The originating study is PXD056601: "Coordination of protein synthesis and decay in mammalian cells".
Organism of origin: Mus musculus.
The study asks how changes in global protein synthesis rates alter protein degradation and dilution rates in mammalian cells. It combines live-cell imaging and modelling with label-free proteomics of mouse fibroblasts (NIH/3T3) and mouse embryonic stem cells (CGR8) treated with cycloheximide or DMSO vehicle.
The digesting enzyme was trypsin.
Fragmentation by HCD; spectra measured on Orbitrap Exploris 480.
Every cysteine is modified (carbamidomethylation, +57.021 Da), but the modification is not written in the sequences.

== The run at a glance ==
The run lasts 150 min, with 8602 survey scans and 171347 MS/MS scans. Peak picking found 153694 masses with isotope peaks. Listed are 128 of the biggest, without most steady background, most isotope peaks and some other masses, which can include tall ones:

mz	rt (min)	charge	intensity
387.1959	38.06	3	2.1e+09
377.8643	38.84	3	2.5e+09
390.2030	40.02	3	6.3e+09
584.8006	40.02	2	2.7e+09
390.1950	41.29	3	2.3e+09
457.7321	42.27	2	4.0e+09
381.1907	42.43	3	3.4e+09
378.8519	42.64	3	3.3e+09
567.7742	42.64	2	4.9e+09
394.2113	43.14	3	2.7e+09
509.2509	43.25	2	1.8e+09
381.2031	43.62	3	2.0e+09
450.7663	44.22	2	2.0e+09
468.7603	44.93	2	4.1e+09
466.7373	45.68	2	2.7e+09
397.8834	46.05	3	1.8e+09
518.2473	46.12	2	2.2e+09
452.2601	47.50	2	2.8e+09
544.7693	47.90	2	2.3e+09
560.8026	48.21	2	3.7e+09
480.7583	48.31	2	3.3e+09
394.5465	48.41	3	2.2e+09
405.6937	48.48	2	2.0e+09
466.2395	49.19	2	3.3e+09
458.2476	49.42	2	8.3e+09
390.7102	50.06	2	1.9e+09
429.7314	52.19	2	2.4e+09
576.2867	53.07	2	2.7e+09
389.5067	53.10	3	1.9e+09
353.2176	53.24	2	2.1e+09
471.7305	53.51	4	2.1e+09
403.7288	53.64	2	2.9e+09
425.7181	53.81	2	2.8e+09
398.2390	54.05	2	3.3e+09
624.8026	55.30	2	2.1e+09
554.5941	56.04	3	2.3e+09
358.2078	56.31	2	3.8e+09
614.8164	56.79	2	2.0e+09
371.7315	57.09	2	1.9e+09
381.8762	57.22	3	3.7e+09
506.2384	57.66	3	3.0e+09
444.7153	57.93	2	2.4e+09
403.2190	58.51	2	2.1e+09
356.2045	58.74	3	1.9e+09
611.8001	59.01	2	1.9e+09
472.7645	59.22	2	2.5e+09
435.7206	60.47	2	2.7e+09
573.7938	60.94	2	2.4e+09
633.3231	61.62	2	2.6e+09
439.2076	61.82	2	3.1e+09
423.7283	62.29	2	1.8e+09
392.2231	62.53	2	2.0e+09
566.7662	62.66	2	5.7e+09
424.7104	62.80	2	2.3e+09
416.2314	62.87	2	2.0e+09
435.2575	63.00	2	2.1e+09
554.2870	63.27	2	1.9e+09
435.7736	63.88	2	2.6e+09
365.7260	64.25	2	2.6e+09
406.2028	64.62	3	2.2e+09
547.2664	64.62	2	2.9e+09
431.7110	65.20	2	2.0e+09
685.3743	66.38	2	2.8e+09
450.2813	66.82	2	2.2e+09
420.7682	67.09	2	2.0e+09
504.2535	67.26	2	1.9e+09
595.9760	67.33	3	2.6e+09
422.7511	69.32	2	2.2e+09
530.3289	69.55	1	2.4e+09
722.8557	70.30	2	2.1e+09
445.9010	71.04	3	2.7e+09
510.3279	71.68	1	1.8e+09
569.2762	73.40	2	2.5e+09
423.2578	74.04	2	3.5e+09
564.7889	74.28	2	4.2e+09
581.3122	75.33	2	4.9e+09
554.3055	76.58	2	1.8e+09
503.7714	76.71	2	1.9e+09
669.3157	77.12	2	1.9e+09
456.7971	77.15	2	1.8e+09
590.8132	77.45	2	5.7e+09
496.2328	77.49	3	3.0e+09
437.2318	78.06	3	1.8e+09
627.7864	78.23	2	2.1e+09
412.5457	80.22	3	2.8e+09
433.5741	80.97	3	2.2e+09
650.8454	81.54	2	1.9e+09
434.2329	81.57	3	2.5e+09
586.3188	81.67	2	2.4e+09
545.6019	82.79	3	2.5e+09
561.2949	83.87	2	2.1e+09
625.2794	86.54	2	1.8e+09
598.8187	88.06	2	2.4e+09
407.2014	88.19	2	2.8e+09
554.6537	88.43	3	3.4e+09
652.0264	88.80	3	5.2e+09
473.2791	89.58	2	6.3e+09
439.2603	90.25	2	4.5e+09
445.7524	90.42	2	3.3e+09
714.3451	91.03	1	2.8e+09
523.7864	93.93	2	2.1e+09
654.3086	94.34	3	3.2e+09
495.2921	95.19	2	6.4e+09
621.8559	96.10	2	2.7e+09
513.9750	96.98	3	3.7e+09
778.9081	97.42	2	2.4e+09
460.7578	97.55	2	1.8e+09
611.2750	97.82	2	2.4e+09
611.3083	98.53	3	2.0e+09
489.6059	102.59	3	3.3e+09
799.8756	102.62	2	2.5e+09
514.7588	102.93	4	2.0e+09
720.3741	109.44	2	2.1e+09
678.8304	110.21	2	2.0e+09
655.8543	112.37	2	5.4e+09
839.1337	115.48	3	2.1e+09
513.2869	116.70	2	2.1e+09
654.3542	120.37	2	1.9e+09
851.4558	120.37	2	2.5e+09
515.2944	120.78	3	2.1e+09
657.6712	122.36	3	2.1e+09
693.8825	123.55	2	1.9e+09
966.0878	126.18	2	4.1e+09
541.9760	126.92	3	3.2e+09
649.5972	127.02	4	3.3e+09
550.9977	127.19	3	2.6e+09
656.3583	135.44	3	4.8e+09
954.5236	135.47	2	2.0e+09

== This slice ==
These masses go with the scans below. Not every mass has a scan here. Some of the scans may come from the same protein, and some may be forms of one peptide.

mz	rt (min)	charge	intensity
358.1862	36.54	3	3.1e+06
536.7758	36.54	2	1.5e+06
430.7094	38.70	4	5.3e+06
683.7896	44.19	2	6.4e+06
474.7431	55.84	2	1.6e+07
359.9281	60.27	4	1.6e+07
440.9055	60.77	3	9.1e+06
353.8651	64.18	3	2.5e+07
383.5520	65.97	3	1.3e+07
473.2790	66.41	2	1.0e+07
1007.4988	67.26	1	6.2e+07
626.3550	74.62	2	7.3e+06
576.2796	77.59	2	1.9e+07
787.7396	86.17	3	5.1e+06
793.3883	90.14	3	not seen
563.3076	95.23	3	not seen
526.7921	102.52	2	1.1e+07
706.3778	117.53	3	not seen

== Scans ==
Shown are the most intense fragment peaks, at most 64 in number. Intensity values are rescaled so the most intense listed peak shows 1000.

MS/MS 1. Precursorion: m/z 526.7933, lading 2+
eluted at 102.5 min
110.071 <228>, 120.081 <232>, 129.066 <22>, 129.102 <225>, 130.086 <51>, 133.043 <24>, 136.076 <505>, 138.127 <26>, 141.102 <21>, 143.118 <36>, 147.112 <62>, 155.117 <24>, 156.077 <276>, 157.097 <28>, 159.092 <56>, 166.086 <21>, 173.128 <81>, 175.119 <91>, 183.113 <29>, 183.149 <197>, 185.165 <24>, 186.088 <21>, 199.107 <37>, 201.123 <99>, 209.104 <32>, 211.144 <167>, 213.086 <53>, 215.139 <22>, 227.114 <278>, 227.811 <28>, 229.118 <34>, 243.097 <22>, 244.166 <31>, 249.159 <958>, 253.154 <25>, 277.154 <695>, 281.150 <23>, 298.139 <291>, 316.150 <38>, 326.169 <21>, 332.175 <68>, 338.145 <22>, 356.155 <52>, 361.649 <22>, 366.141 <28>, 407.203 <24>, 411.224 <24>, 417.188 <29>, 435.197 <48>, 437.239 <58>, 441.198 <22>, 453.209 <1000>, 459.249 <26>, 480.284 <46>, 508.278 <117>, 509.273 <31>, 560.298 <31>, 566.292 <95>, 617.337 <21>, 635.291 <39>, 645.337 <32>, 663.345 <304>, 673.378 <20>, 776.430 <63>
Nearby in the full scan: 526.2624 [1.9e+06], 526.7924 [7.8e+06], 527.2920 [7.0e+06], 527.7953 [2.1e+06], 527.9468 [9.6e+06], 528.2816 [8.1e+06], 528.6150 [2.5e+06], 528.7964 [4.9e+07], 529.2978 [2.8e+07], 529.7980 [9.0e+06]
Shortlist:
1. IYIPLDYR 98%
Peak labels: imm(Y) (136.076), y1+ (175.119), int(IP-CO) (183.149), int(LD-CO) (201.123), int(IP) (211.144), int(LD) (229.118), a2+ (249.159), b2+ (277.154), int(PLD) (326.169), y5++ (332.175), y3-H2O+ (435.197), y3+ (453.209), y4+ (566.292), y5-H2O+ (645.337), y5+ (663.345), y6+ (776.430)

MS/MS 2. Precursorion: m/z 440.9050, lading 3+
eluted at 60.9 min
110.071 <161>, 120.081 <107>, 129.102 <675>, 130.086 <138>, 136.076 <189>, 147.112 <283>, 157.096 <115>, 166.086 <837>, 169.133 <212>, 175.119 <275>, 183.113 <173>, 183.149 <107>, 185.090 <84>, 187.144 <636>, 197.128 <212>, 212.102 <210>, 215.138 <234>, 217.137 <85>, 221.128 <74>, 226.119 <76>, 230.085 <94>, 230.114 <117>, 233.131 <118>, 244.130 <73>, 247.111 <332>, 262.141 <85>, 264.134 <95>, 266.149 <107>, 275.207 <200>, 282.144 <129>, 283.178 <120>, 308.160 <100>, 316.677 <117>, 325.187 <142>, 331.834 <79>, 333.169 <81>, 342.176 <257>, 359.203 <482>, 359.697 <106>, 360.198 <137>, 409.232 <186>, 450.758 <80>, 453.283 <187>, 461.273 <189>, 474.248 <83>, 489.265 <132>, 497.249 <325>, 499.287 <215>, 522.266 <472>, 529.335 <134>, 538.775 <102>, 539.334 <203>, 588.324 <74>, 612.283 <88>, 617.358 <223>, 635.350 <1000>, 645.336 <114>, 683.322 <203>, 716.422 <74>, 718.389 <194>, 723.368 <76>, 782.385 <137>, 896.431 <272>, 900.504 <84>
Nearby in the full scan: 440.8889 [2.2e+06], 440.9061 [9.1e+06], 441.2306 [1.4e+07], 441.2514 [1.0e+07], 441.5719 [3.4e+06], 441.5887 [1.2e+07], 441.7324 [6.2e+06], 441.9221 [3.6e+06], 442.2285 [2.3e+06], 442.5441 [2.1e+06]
Shortlist:
1. TILPGGVADQHGR 98%
Peak labels: imm(H) (110.071), y1+ (175.119), a2+ (187.144), b2-H2O+ (197.128), int(PGG) (212.102), b2+ (215.138), int(LPGG) (325.187), y10+++ (331.834), y4+ (497.249), y5+ (612.283), y6+ (683.322), y7+ (782.385), y9+ (896.431)

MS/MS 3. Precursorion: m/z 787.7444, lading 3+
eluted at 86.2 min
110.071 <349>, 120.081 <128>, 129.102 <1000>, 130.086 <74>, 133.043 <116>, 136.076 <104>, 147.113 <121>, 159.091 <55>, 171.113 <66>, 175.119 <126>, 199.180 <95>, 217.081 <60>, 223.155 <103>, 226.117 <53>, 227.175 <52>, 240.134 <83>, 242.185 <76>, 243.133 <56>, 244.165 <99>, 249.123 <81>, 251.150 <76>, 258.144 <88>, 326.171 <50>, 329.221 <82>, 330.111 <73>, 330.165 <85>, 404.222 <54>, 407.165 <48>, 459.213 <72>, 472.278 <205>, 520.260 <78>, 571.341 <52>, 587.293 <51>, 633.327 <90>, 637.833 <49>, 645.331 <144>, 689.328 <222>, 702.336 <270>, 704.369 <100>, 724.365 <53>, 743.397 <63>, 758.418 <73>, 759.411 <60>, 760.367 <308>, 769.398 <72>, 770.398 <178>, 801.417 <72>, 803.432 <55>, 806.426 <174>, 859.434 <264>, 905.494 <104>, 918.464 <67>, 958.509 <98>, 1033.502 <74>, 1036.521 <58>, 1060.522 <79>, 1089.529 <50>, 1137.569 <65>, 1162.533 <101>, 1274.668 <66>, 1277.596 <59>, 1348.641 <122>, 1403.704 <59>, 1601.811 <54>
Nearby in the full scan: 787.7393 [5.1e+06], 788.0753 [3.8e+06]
Shortlist:
1. LKPGDHILAVDDEVVAGCPVEK 90%
Peak labels: imm(H) (110.071), y1-H2O+ (129.102), y1-NH3+ (130.086), imm(C(cam)) (133.043), y1+ (147.113), b2+ (242.185), y2-H2O+ (258.144), int(PVE) (326.171), int(PGDH) (407.165), y4+ (472.278), b12++ (637.833), y6+ (689.328), b14-NH3++ (743.397), y7+ (760.367), b15++ (801.417), y8+ (859.434), y9+ (958.509), y20++ (1060.522), b12+ (1274.668), b13+ (1403.704)

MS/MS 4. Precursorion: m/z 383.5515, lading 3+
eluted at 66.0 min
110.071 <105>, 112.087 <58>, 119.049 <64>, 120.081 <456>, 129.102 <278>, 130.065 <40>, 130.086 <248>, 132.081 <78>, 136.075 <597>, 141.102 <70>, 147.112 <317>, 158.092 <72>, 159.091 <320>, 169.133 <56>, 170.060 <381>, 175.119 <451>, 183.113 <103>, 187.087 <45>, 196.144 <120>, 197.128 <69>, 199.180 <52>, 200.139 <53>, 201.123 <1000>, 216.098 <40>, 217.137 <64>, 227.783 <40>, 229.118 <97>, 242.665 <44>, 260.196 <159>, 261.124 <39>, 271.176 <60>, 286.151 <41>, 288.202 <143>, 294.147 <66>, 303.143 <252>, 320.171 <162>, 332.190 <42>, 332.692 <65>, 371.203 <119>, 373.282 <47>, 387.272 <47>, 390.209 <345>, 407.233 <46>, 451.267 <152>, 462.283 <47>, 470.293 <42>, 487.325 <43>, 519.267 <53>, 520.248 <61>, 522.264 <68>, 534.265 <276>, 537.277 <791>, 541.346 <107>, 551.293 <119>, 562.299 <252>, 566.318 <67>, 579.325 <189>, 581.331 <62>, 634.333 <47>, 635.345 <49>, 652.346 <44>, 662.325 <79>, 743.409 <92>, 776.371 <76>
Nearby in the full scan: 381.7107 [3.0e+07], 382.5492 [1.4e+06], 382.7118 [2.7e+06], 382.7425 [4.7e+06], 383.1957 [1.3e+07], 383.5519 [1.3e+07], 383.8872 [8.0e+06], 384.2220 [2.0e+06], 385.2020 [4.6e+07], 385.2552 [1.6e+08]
Shortlist:
1. YRVDQNLLK 99%
Peak labels: imm(R-NH3) (112.087), y1-H2O+ (129.102), y1-NH3+ (130.086), imm(Y) (136.075), y1+ (147.112), y2+ (260.196), b2-NH3+ (303.143), b2+ (320.171), int(RVD) (371.203), y3+ (373.282), y4-NH3+ (470.293), y4+ (487.325), b4+ (534.265), a5+ (634.333), b5+ (662.325), b6+ (776.371)

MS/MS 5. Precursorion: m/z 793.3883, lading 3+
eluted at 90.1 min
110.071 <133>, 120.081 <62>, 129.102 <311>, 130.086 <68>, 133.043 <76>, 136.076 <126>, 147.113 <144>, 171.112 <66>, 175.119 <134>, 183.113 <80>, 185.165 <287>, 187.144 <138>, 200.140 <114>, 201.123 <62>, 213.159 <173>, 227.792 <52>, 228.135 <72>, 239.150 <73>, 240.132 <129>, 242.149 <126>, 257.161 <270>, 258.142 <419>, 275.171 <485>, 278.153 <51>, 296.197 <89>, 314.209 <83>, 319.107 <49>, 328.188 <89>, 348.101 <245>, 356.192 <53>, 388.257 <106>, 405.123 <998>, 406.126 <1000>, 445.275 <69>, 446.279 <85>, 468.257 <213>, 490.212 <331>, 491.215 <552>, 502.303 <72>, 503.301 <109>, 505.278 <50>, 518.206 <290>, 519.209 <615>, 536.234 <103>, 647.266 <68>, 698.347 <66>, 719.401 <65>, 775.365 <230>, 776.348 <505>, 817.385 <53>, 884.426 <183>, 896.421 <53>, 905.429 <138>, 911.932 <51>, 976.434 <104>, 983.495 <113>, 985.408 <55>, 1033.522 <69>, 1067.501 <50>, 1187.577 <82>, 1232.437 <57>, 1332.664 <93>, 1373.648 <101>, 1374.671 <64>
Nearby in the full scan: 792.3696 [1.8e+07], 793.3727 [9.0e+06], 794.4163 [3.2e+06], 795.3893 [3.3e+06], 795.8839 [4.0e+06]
Shortlist:
1. IVTICGTSTDGMTHTQAVNLMK 90%
Peak labels: imm(H) (110.071), y1-H2O+ (129.102), y1-NH3+ (130.086), imm(C(cam)) (133.043), y1+ (147.113), a2+ (185.165), b2+ (213.159), y2+ (278.153), b3-H2O+ (296.197), b3+ (314.209), y4+ (505.278), y15++ (817.385), y17++ (896.421), y18++ (976.434)

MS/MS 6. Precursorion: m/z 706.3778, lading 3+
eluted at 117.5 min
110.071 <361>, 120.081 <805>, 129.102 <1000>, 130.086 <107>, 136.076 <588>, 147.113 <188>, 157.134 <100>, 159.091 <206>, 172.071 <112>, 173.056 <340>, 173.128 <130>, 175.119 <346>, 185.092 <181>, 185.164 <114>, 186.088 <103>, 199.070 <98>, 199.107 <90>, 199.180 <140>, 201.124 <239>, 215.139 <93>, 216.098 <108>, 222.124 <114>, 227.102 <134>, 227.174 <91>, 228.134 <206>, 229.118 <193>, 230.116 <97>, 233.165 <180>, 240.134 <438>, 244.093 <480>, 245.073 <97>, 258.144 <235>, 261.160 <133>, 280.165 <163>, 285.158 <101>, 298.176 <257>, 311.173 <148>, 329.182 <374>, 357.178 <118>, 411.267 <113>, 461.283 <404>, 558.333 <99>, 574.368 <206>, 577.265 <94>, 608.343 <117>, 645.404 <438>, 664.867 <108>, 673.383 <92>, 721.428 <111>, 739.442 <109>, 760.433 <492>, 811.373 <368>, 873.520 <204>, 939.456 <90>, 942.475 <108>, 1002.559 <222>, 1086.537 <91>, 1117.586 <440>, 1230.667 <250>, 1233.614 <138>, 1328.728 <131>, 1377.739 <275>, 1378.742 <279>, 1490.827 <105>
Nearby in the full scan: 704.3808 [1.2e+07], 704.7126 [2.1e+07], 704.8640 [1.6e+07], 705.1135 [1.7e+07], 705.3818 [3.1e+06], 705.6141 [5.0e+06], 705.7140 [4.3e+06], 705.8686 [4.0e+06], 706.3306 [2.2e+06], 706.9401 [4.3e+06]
Shortlist:
1. EEAPSIIFIDELDAIGTKR 99%
Peak labels: imm(F) (120.081), y1+ (175.119), int(PSI-H2O) (280.165), int(PSI) (298.176), int(DAIG) (357.178), y4+ (461.283), int(PSIIF) (558.333), y5+ (574.368), y6+ (645.404), y7+ (760.433), y8+ (873.520), y9+ (1002.559), y10+ (1117.586), y11+ (1230.667), y12+ (1377.739), y12+ 13C (1378.742), y13+ (1490.827)

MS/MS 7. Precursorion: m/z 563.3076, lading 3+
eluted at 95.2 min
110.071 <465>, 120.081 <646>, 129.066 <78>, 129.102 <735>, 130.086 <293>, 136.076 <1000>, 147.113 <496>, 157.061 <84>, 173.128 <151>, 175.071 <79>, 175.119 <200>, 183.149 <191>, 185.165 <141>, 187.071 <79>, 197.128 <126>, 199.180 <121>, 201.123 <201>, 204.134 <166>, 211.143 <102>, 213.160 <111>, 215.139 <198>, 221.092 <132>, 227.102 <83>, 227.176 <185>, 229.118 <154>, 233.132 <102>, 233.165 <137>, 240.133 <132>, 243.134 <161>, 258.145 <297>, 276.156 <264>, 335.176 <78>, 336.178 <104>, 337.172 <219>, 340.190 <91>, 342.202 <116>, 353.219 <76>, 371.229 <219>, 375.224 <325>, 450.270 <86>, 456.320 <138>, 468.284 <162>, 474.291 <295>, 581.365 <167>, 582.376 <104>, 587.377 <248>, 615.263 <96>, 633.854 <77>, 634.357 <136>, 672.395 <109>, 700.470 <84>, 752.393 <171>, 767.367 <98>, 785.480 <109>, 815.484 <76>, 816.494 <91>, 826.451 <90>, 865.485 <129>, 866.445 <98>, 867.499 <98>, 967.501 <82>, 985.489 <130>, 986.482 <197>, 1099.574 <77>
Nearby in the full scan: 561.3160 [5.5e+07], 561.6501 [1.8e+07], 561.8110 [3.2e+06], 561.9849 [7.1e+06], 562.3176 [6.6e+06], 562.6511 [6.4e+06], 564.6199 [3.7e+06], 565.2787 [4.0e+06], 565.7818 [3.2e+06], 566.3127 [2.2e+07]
Shortlist:
1. YGSLTGQLHVIELEK via the M+1 peak 85%
2. something else 15%
Peak labels: imm(H) (110.071), y1-H2O+ (129.102), y1-NH3+ (130.086), imm(Y) (136.076), y1+ (147.113), b2+ (221.092), y2-H2O+ (258.145), y2+ (276.156), int(VIE) (342.202), y3-H2O+ (371.229), y11++ (633.854), y11++ 13C (634.357), y7+ (867.499)

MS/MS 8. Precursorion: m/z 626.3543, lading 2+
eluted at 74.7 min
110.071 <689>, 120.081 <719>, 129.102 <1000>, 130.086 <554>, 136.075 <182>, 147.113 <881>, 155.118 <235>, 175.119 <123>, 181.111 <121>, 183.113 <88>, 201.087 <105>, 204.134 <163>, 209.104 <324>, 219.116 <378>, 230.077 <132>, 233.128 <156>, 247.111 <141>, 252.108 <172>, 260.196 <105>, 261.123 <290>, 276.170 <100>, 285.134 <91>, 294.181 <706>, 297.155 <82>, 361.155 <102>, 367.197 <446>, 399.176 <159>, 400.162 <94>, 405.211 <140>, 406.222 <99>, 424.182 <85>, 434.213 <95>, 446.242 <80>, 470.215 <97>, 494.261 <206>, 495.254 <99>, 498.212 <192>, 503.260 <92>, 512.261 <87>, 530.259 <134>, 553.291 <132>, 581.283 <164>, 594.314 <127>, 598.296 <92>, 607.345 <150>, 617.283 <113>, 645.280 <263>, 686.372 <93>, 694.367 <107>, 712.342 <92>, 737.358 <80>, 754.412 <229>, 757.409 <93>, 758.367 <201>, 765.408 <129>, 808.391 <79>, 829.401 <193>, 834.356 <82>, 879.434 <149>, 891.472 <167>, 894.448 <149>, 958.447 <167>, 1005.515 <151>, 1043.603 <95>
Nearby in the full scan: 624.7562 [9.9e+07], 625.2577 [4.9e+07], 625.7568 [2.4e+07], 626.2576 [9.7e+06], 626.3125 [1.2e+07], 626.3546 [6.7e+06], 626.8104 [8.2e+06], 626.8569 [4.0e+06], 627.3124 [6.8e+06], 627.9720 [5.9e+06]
Shortlist:
1. HATQEAVAALLK 99%
Peak labels: imm(H) (110.071), y1-H2O+ (129.102), y1-NH3+ (130.086), y1+ (147.113), a2+ (181.111), b2+ (209.104), y2+ (260.196), b7+ (737.358), b8+ (808.391), b9+ (879.434), y10+ (1043.603)
Further peaks fit a co-eluting peptide: M[Oxidation]VNHFIAEFK/2 at m/z 626.31, with b2+ (247.111), y2+ (294.181), b3+ (361.155), y4+ (494.261), b4+ (498.212), y5+ (607.345), b5+ (645.280), y6+ (754.412), b6+ (758.367), b7+ (829.401), y7+ (891.472), b8+ (958.447), y8+ (1005.515)

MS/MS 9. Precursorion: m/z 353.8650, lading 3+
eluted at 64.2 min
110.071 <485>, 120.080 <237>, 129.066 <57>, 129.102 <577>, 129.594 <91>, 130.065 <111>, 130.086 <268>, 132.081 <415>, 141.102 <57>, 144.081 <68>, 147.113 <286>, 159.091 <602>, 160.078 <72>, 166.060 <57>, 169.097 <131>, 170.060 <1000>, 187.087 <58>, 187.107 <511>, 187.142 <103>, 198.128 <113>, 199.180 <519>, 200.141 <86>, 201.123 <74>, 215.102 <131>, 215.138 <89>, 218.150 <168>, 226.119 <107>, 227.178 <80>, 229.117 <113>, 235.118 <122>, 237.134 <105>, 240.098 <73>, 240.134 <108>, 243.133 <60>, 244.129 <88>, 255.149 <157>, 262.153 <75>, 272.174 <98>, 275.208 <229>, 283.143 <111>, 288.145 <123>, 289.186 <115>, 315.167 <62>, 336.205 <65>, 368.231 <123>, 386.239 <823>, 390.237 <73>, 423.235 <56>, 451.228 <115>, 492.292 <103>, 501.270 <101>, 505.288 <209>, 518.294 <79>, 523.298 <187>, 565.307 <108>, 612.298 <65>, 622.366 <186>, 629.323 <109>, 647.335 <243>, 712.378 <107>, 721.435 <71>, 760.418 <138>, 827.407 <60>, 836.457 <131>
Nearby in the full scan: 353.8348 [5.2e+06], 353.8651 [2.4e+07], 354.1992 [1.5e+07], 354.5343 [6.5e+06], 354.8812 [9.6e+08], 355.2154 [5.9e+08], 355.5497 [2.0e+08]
Shortlist:
1. WLLEQDKK 99%
Peak labels: y1-H2O+ (129.102), y2-NH3++ (129.594), y1-NH3+ (130.086), y1+ (147.113), imm(W) (159.091), y3-NH3++ (187.107), a2+ (272.174), y2+ (275.208), y5-H2O++ (315.167), y3+ (390.237), y4-NH3+ (501.270), y4+ (518.294), y5-H2O+ (629.323), y5+ (647.335), y6+ (760.418)

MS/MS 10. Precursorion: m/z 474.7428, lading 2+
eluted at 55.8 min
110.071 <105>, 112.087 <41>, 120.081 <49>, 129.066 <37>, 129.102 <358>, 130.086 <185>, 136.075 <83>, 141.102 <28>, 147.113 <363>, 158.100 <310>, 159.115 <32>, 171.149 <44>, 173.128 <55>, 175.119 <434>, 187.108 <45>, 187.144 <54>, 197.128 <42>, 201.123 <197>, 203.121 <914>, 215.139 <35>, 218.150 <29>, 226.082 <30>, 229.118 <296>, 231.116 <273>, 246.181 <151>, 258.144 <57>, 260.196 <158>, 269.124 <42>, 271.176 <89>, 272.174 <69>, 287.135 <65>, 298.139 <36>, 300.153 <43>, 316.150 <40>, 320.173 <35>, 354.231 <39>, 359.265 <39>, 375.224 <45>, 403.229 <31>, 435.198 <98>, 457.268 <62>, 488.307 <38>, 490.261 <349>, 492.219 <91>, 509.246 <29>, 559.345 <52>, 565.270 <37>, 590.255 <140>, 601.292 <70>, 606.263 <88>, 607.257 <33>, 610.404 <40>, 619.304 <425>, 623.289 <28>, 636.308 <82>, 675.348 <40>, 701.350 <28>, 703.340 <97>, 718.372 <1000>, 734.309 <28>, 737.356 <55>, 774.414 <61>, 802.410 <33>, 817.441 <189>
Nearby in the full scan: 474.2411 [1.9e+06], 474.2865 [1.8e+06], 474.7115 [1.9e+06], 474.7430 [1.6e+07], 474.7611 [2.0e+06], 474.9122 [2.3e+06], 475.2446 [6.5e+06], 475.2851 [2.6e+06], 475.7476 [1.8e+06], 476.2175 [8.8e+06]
Shortlist:
1. MVVESVER 99%
Peak labels: imm(R-NH3) (112.087), y1+ (175.119), int(SV) (187.108), int(VE-CO) (201.123), a2+ (203.121), int(VE) (229.118), b2+ (231.116), y2-NH3+ (287.135), int(VES-H2O) (298.139), int(VES) (316.150), y3+ (403.229), y4+ (490.261), y5-H2O+ (601.292), y5+ (619.304), y6-NH3+ (701.350), y6+ (718.372), y7+ (817.441)
Further peaks fit a co-eluting peptide: RYDGNQQALDLK/3 at m/z 474.24, with y1+ (147.113), y2+ (260.196), b2+ (320.173), y3+ (375.224), b3+ (435.198), y4+ (488.307), b4+ (492.219), y5+ (559.345), b5+ (606.263)

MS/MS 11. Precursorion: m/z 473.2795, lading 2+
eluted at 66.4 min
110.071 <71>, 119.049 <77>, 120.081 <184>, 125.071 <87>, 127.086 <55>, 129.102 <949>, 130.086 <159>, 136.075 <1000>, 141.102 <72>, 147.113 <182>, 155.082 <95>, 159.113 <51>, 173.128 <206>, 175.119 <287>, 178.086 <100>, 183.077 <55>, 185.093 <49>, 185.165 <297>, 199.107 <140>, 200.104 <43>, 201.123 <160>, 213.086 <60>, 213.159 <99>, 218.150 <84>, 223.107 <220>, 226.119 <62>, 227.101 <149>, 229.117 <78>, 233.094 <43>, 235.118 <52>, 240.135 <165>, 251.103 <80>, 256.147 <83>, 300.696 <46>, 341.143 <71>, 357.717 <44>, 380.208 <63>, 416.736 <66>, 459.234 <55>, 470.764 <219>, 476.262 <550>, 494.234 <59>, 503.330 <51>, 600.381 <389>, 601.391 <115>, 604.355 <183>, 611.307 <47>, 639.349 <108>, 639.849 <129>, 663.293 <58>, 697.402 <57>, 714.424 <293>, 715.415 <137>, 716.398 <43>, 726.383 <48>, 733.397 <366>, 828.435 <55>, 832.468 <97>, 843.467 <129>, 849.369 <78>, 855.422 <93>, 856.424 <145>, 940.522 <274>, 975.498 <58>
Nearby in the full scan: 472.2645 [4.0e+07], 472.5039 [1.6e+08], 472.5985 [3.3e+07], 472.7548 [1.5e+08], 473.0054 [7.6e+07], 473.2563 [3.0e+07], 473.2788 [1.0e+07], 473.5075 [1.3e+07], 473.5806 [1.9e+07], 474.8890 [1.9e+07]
Shortlist: unidentified

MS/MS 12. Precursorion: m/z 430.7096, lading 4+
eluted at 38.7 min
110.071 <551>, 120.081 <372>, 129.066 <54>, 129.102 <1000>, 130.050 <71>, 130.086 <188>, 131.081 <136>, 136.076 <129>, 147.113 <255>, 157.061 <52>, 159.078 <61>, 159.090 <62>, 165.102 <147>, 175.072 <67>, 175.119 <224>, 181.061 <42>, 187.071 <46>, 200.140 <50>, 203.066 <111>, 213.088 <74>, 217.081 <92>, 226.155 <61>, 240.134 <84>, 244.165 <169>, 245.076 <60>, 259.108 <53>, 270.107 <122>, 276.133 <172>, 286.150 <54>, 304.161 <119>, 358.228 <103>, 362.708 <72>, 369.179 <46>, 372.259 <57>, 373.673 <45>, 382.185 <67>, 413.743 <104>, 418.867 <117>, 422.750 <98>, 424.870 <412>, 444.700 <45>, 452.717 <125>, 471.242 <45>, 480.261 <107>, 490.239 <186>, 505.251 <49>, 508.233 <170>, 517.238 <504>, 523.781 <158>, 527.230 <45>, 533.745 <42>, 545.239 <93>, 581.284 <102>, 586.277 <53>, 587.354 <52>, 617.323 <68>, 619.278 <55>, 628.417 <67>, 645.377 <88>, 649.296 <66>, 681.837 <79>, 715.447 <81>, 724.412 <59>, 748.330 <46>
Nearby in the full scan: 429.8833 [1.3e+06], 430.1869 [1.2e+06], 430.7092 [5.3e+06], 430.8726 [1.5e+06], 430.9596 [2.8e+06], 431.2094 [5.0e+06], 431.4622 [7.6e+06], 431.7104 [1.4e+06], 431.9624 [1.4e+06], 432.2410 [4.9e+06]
Shortlist:
1. FQPDGESDESGAKKPK 99%
Peak labels: imm(F) (120.081), y1-H2O+ (129.102), y1-NH3+ (130.086), y1+ (147.113), y2-H2O+ (226.155), y2+ (244.165), b2-NH3+ (259.108), int(PDG) (270.107), b2+ (276.133), y7++ (358.228), y3+ (372.259), y8-H2O++ (413.743), y8++ (422.750), y9++ (480.261), a5+ (517.238), y10++ (523.781), b5-H2O+ (527.230), b5+ (545.239), y6+ (628.417), y7+ (715.447)

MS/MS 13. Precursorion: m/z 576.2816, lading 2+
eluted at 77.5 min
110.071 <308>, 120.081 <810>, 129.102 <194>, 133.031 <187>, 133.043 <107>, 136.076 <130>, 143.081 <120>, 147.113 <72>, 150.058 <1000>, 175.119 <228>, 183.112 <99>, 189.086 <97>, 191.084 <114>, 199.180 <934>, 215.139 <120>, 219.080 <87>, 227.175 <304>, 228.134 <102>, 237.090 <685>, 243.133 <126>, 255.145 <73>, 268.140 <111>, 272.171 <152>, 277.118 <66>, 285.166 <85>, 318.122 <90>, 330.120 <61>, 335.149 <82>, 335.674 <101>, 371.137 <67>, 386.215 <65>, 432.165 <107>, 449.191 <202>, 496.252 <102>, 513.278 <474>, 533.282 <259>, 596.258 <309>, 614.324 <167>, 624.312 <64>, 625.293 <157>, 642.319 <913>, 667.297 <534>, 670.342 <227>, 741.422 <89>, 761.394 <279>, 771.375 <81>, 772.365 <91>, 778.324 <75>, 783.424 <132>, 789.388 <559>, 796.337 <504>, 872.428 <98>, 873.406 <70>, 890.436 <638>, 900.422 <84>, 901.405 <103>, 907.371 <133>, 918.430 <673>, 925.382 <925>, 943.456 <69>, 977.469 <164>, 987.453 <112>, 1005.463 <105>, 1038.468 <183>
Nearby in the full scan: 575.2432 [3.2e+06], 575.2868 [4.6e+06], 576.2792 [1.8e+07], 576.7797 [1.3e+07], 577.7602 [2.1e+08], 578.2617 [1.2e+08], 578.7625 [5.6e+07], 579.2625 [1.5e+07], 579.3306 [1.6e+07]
Shortlist:
1. LLEEAFNCR 99%
Peak labels: imm(F) (120.081), imm(C(cam)) (133.043), y1+ (175.119), a2+ (199.180), b2+ (227.175), y2-NH3+ (318.122), y2+ (335.149), y3-NH3+ (432.165), y3+ (449.191), y4+ (596.258), y5+ (667.297), y6-H2O+ (778.324), y6+ (796.337), y7-H2O+ (907.371), y7+ (925.382), y8+ (1038.468)

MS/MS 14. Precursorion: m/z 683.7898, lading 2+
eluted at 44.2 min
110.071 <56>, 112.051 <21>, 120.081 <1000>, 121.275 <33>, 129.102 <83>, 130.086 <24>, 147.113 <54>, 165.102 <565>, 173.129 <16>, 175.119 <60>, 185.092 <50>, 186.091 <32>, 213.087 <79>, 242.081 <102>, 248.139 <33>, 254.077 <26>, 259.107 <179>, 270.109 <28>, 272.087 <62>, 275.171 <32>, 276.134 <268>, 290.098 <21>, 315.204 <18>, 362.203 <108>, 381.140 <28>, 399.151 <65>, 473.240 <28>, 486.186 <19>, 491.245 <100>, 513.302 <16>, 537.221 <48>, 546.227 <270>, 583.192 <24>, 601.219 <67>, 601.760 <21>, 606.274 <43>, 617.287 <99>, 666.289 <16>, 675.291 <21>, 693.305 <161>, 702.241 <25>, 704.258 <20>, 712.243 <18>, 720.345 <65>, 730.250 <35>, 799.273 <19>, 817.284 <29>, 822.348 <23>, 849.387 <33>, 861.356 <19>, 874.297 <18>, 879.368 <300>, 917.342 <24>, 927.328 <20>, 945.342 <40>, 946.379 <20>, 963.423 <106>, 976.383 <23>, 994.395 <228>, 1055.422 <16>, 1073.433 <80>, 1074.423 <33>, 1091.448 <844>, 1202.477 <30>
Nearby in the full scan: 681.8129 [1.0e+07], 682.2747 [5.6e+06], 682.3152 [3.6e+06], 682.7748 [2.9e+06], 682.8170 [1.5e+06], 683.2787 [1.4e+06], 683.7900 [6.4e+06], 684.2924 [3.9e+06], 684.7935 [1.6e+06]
Compared with scan 12, the neutral mass is about 353.24 Da lighter. Recurring here: that scan's b2+ and y1+. Moved by the same mass: that scan's y6+ to 275.171 (y3+ here), y7+ to 362.203 (y4+ here).
Shortlist:
1. FQPDGESDESGAK 99%
Peak labels: imm(F) (120.081), y1-H2O+ (129.102), y1-NH3+ (130.086), y1+ (147.113), int(PD-CO) (185.092), int(PD) (213.087), a2+ (248.139), b2-NH3+ (259.107), int(PDG) (270.109), y3+ (275.171), b2+ (276.134), y4+ (362.203), int(PDGE) (399.151), y5-H2O+ (473.240), int(PDGES) (486.186), y5+ (491.245), y11-H2O++ (537.221), y11++ (546.227), y6+ (606.274), y7+ (693.305), y8+ (822.348), y9-H2O+ (861.356), y9+ (879.368), y10-H2O+ (976.383), y10+ (994.395), y11-H2O+ (1073.433), y11-NH3+ (1074.423), y11+ (1091.448)

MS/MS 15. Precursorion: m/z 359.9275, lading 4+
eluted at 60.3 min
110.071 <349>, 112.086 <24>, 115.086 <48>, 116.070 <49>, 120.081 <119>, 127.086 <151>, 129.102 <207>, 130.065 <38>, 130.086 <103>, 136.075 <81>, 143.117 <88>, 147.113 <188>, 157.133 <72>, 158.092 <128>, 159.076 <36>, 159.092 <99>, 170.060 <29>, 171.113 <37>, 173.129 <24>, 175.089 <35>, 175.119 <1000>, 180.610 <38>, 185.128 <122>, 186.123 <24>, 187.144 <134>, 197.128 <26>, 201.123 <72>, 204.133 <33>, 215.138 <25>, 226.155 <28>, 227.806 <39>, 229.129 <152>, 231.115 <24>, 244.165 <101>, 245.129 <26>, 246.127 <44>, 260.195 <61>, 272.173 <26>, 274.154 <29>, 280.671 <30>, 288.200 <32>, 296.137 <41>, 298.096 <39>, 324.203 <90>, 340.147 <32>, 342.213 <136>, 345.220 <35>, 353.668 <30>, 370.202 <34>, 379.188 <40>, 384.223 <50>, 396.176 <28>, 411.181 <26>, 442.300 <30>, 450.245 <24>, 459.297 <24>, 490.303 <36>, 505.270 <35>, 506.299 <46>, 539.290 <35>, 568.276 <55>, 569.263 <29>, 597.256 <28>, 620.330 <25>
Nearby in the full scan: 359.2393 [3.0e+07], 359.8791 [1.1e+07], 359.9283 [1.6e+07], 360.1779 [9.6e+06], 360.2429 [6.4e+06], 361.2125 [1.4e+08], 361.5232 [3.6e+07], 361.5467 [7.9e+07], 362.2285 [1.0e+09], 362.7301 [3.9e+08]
Shortlist:
1. VAMHCLWHGTPK 99%
Peak labels: imm(H) (110.071), y1-H2O+ (129.102), y1-NH3+ (130.086), a2+ (143.117), y1+ (147.113), imm(W) (159.092), b2+ (171.113), y2-H2O+ (226.155), y2+ (244.165), int(HGT) (296.137), y9+++ (379.188), y4-H2O+ (384.223), int(HCL) (411.181), y5+ (539.290), y9++ (568.276), int(HCLW) (597.256)

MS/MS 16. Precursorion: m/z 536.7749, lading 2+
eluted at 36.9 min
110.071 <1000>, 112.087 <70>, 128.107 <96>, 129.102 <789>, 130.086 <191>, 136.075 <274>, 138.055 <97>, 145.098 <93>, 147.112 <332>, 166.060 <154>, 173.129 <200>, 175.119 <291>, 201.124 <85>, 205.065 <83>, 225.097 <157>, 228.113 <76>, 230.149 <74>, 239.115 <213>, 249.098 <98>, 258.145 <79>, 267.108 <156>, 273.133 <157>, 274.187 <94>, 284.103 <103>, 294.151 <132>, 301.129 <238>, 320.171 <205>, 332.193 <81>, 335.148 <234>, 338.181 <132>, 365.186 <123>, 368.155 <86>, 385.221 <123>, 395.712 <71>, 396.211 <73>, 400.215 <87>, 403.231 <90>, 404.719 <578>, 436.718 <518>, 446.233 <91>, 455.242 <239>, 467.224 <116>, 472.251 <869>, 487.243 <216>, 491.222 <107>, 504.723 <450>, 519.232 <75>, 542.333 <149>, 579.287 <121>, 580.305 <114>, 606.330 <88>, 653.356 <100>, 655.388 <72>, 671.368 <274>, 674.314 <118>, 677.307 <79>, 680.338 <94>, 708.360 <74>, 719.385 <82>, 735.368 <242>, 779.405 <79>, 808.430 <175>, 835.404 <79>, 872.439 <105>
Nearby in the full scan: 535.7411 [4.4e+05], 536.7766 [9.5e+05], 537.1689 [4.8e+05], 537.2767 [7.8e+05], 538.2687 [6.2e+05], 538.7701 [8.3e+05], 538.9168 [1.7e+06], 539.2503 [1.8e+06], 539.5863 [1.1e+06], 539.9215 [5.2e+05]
Shortlist:
1. VTHELQAM[Oxidation]K 99%
Peak labels: imm(H) (110.071), y1-H2O+ (129.102), y1-NH3+ (130.086), y1+ (147.112), a2+ (173.129), b2+ (201.124), y2-CH4SO+ (230.149), y2+ (294.151), b3-H2O+ (320.171), b3+ (338.181), y3+ (365.186), int(THE) (368.155), y7-CH4SO++ (404.719), y7++ (436.718), y8-CH4SO++ (455.242), b4+ (467.224), y8++ (487.243), y5-CH4SO+ (542.333), b5+ (580.305), y5+ (606.330), y6-CH4SO+ (671.368), b6+ (708.360), y6+ (735.368), b7+ (779.405), y7-CH4SO+ (808.430), y7+ (872.439)

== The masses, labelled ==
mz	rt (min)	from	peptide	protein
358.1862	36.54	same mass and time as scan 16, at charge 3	VTHELQAM[Oxidation]K	Psmc3
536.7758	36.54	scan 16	VTHELQAM[Oxidation]K	Psmc3
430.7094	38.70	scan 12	FQPDGESDESGAKKPK	Pum3
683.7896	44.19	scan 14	FQPDGESDESGAK	Pum3
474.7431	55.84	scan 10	MVVESVER	Nab2
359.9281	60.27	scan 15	VAMHCLWHGTPK	Pum3
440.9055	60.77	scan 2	TILPGGVADQHGR	Mpdz
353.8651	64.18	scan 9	WLLEQDKK	Pum3
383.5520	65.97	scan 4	YRVDQNLLK	Thop1
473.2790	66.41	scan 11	unknown	-
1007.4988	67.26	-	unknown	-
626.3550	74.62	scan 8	HATQEAVAALLK	Mpdz
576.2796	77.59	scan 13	LLEEAFNCR	Thop1
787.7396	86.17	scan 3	LKPGDHILAVDDEVVAGCPVEK	Mpdz
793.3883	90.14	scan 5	IVTICGTSTDGMTHTQAVNLMK	Mpdz
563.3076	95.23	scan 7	YGSLTGQLHVIELEK via the M+1 peak	Mpdz
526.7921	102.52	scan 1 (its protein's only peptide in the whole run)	IYIPLDYR	Tpte (rests on one peptide)
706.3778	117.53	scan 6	EEAPSIIFIDELDAIGTKR	a variant or close relative of Psmc3

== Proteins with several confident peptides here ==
- Scans 2, 3, 5, 7 and 8: 5 peptides of Multiple PDZ domain protein (Mpdz, Q8VBX6). These scans cover residues 284-296, 1329-1343, 1511-1532, 1767-1778 and 1898-1919 of its 2055 residues.
- Scans 4 and 13: 2 peptides of Thimet oligopeptidase (Thop1, Q8C1A5). These scans cover residues 239-247 and 349-357 of its 687 residues.
- Scans 6 and 16: 2 peptides of 26S proteasome regulatory subunit 6A (Psmc3, O88685) or of its close relatives.
- Scans 9, 12, 14 and 15: 4 peptides of Pumilio homolog 3 (Pum3, Q8BKS9). These scans cover residues 93-108, 366-377 and 559-566 of its 647 residues.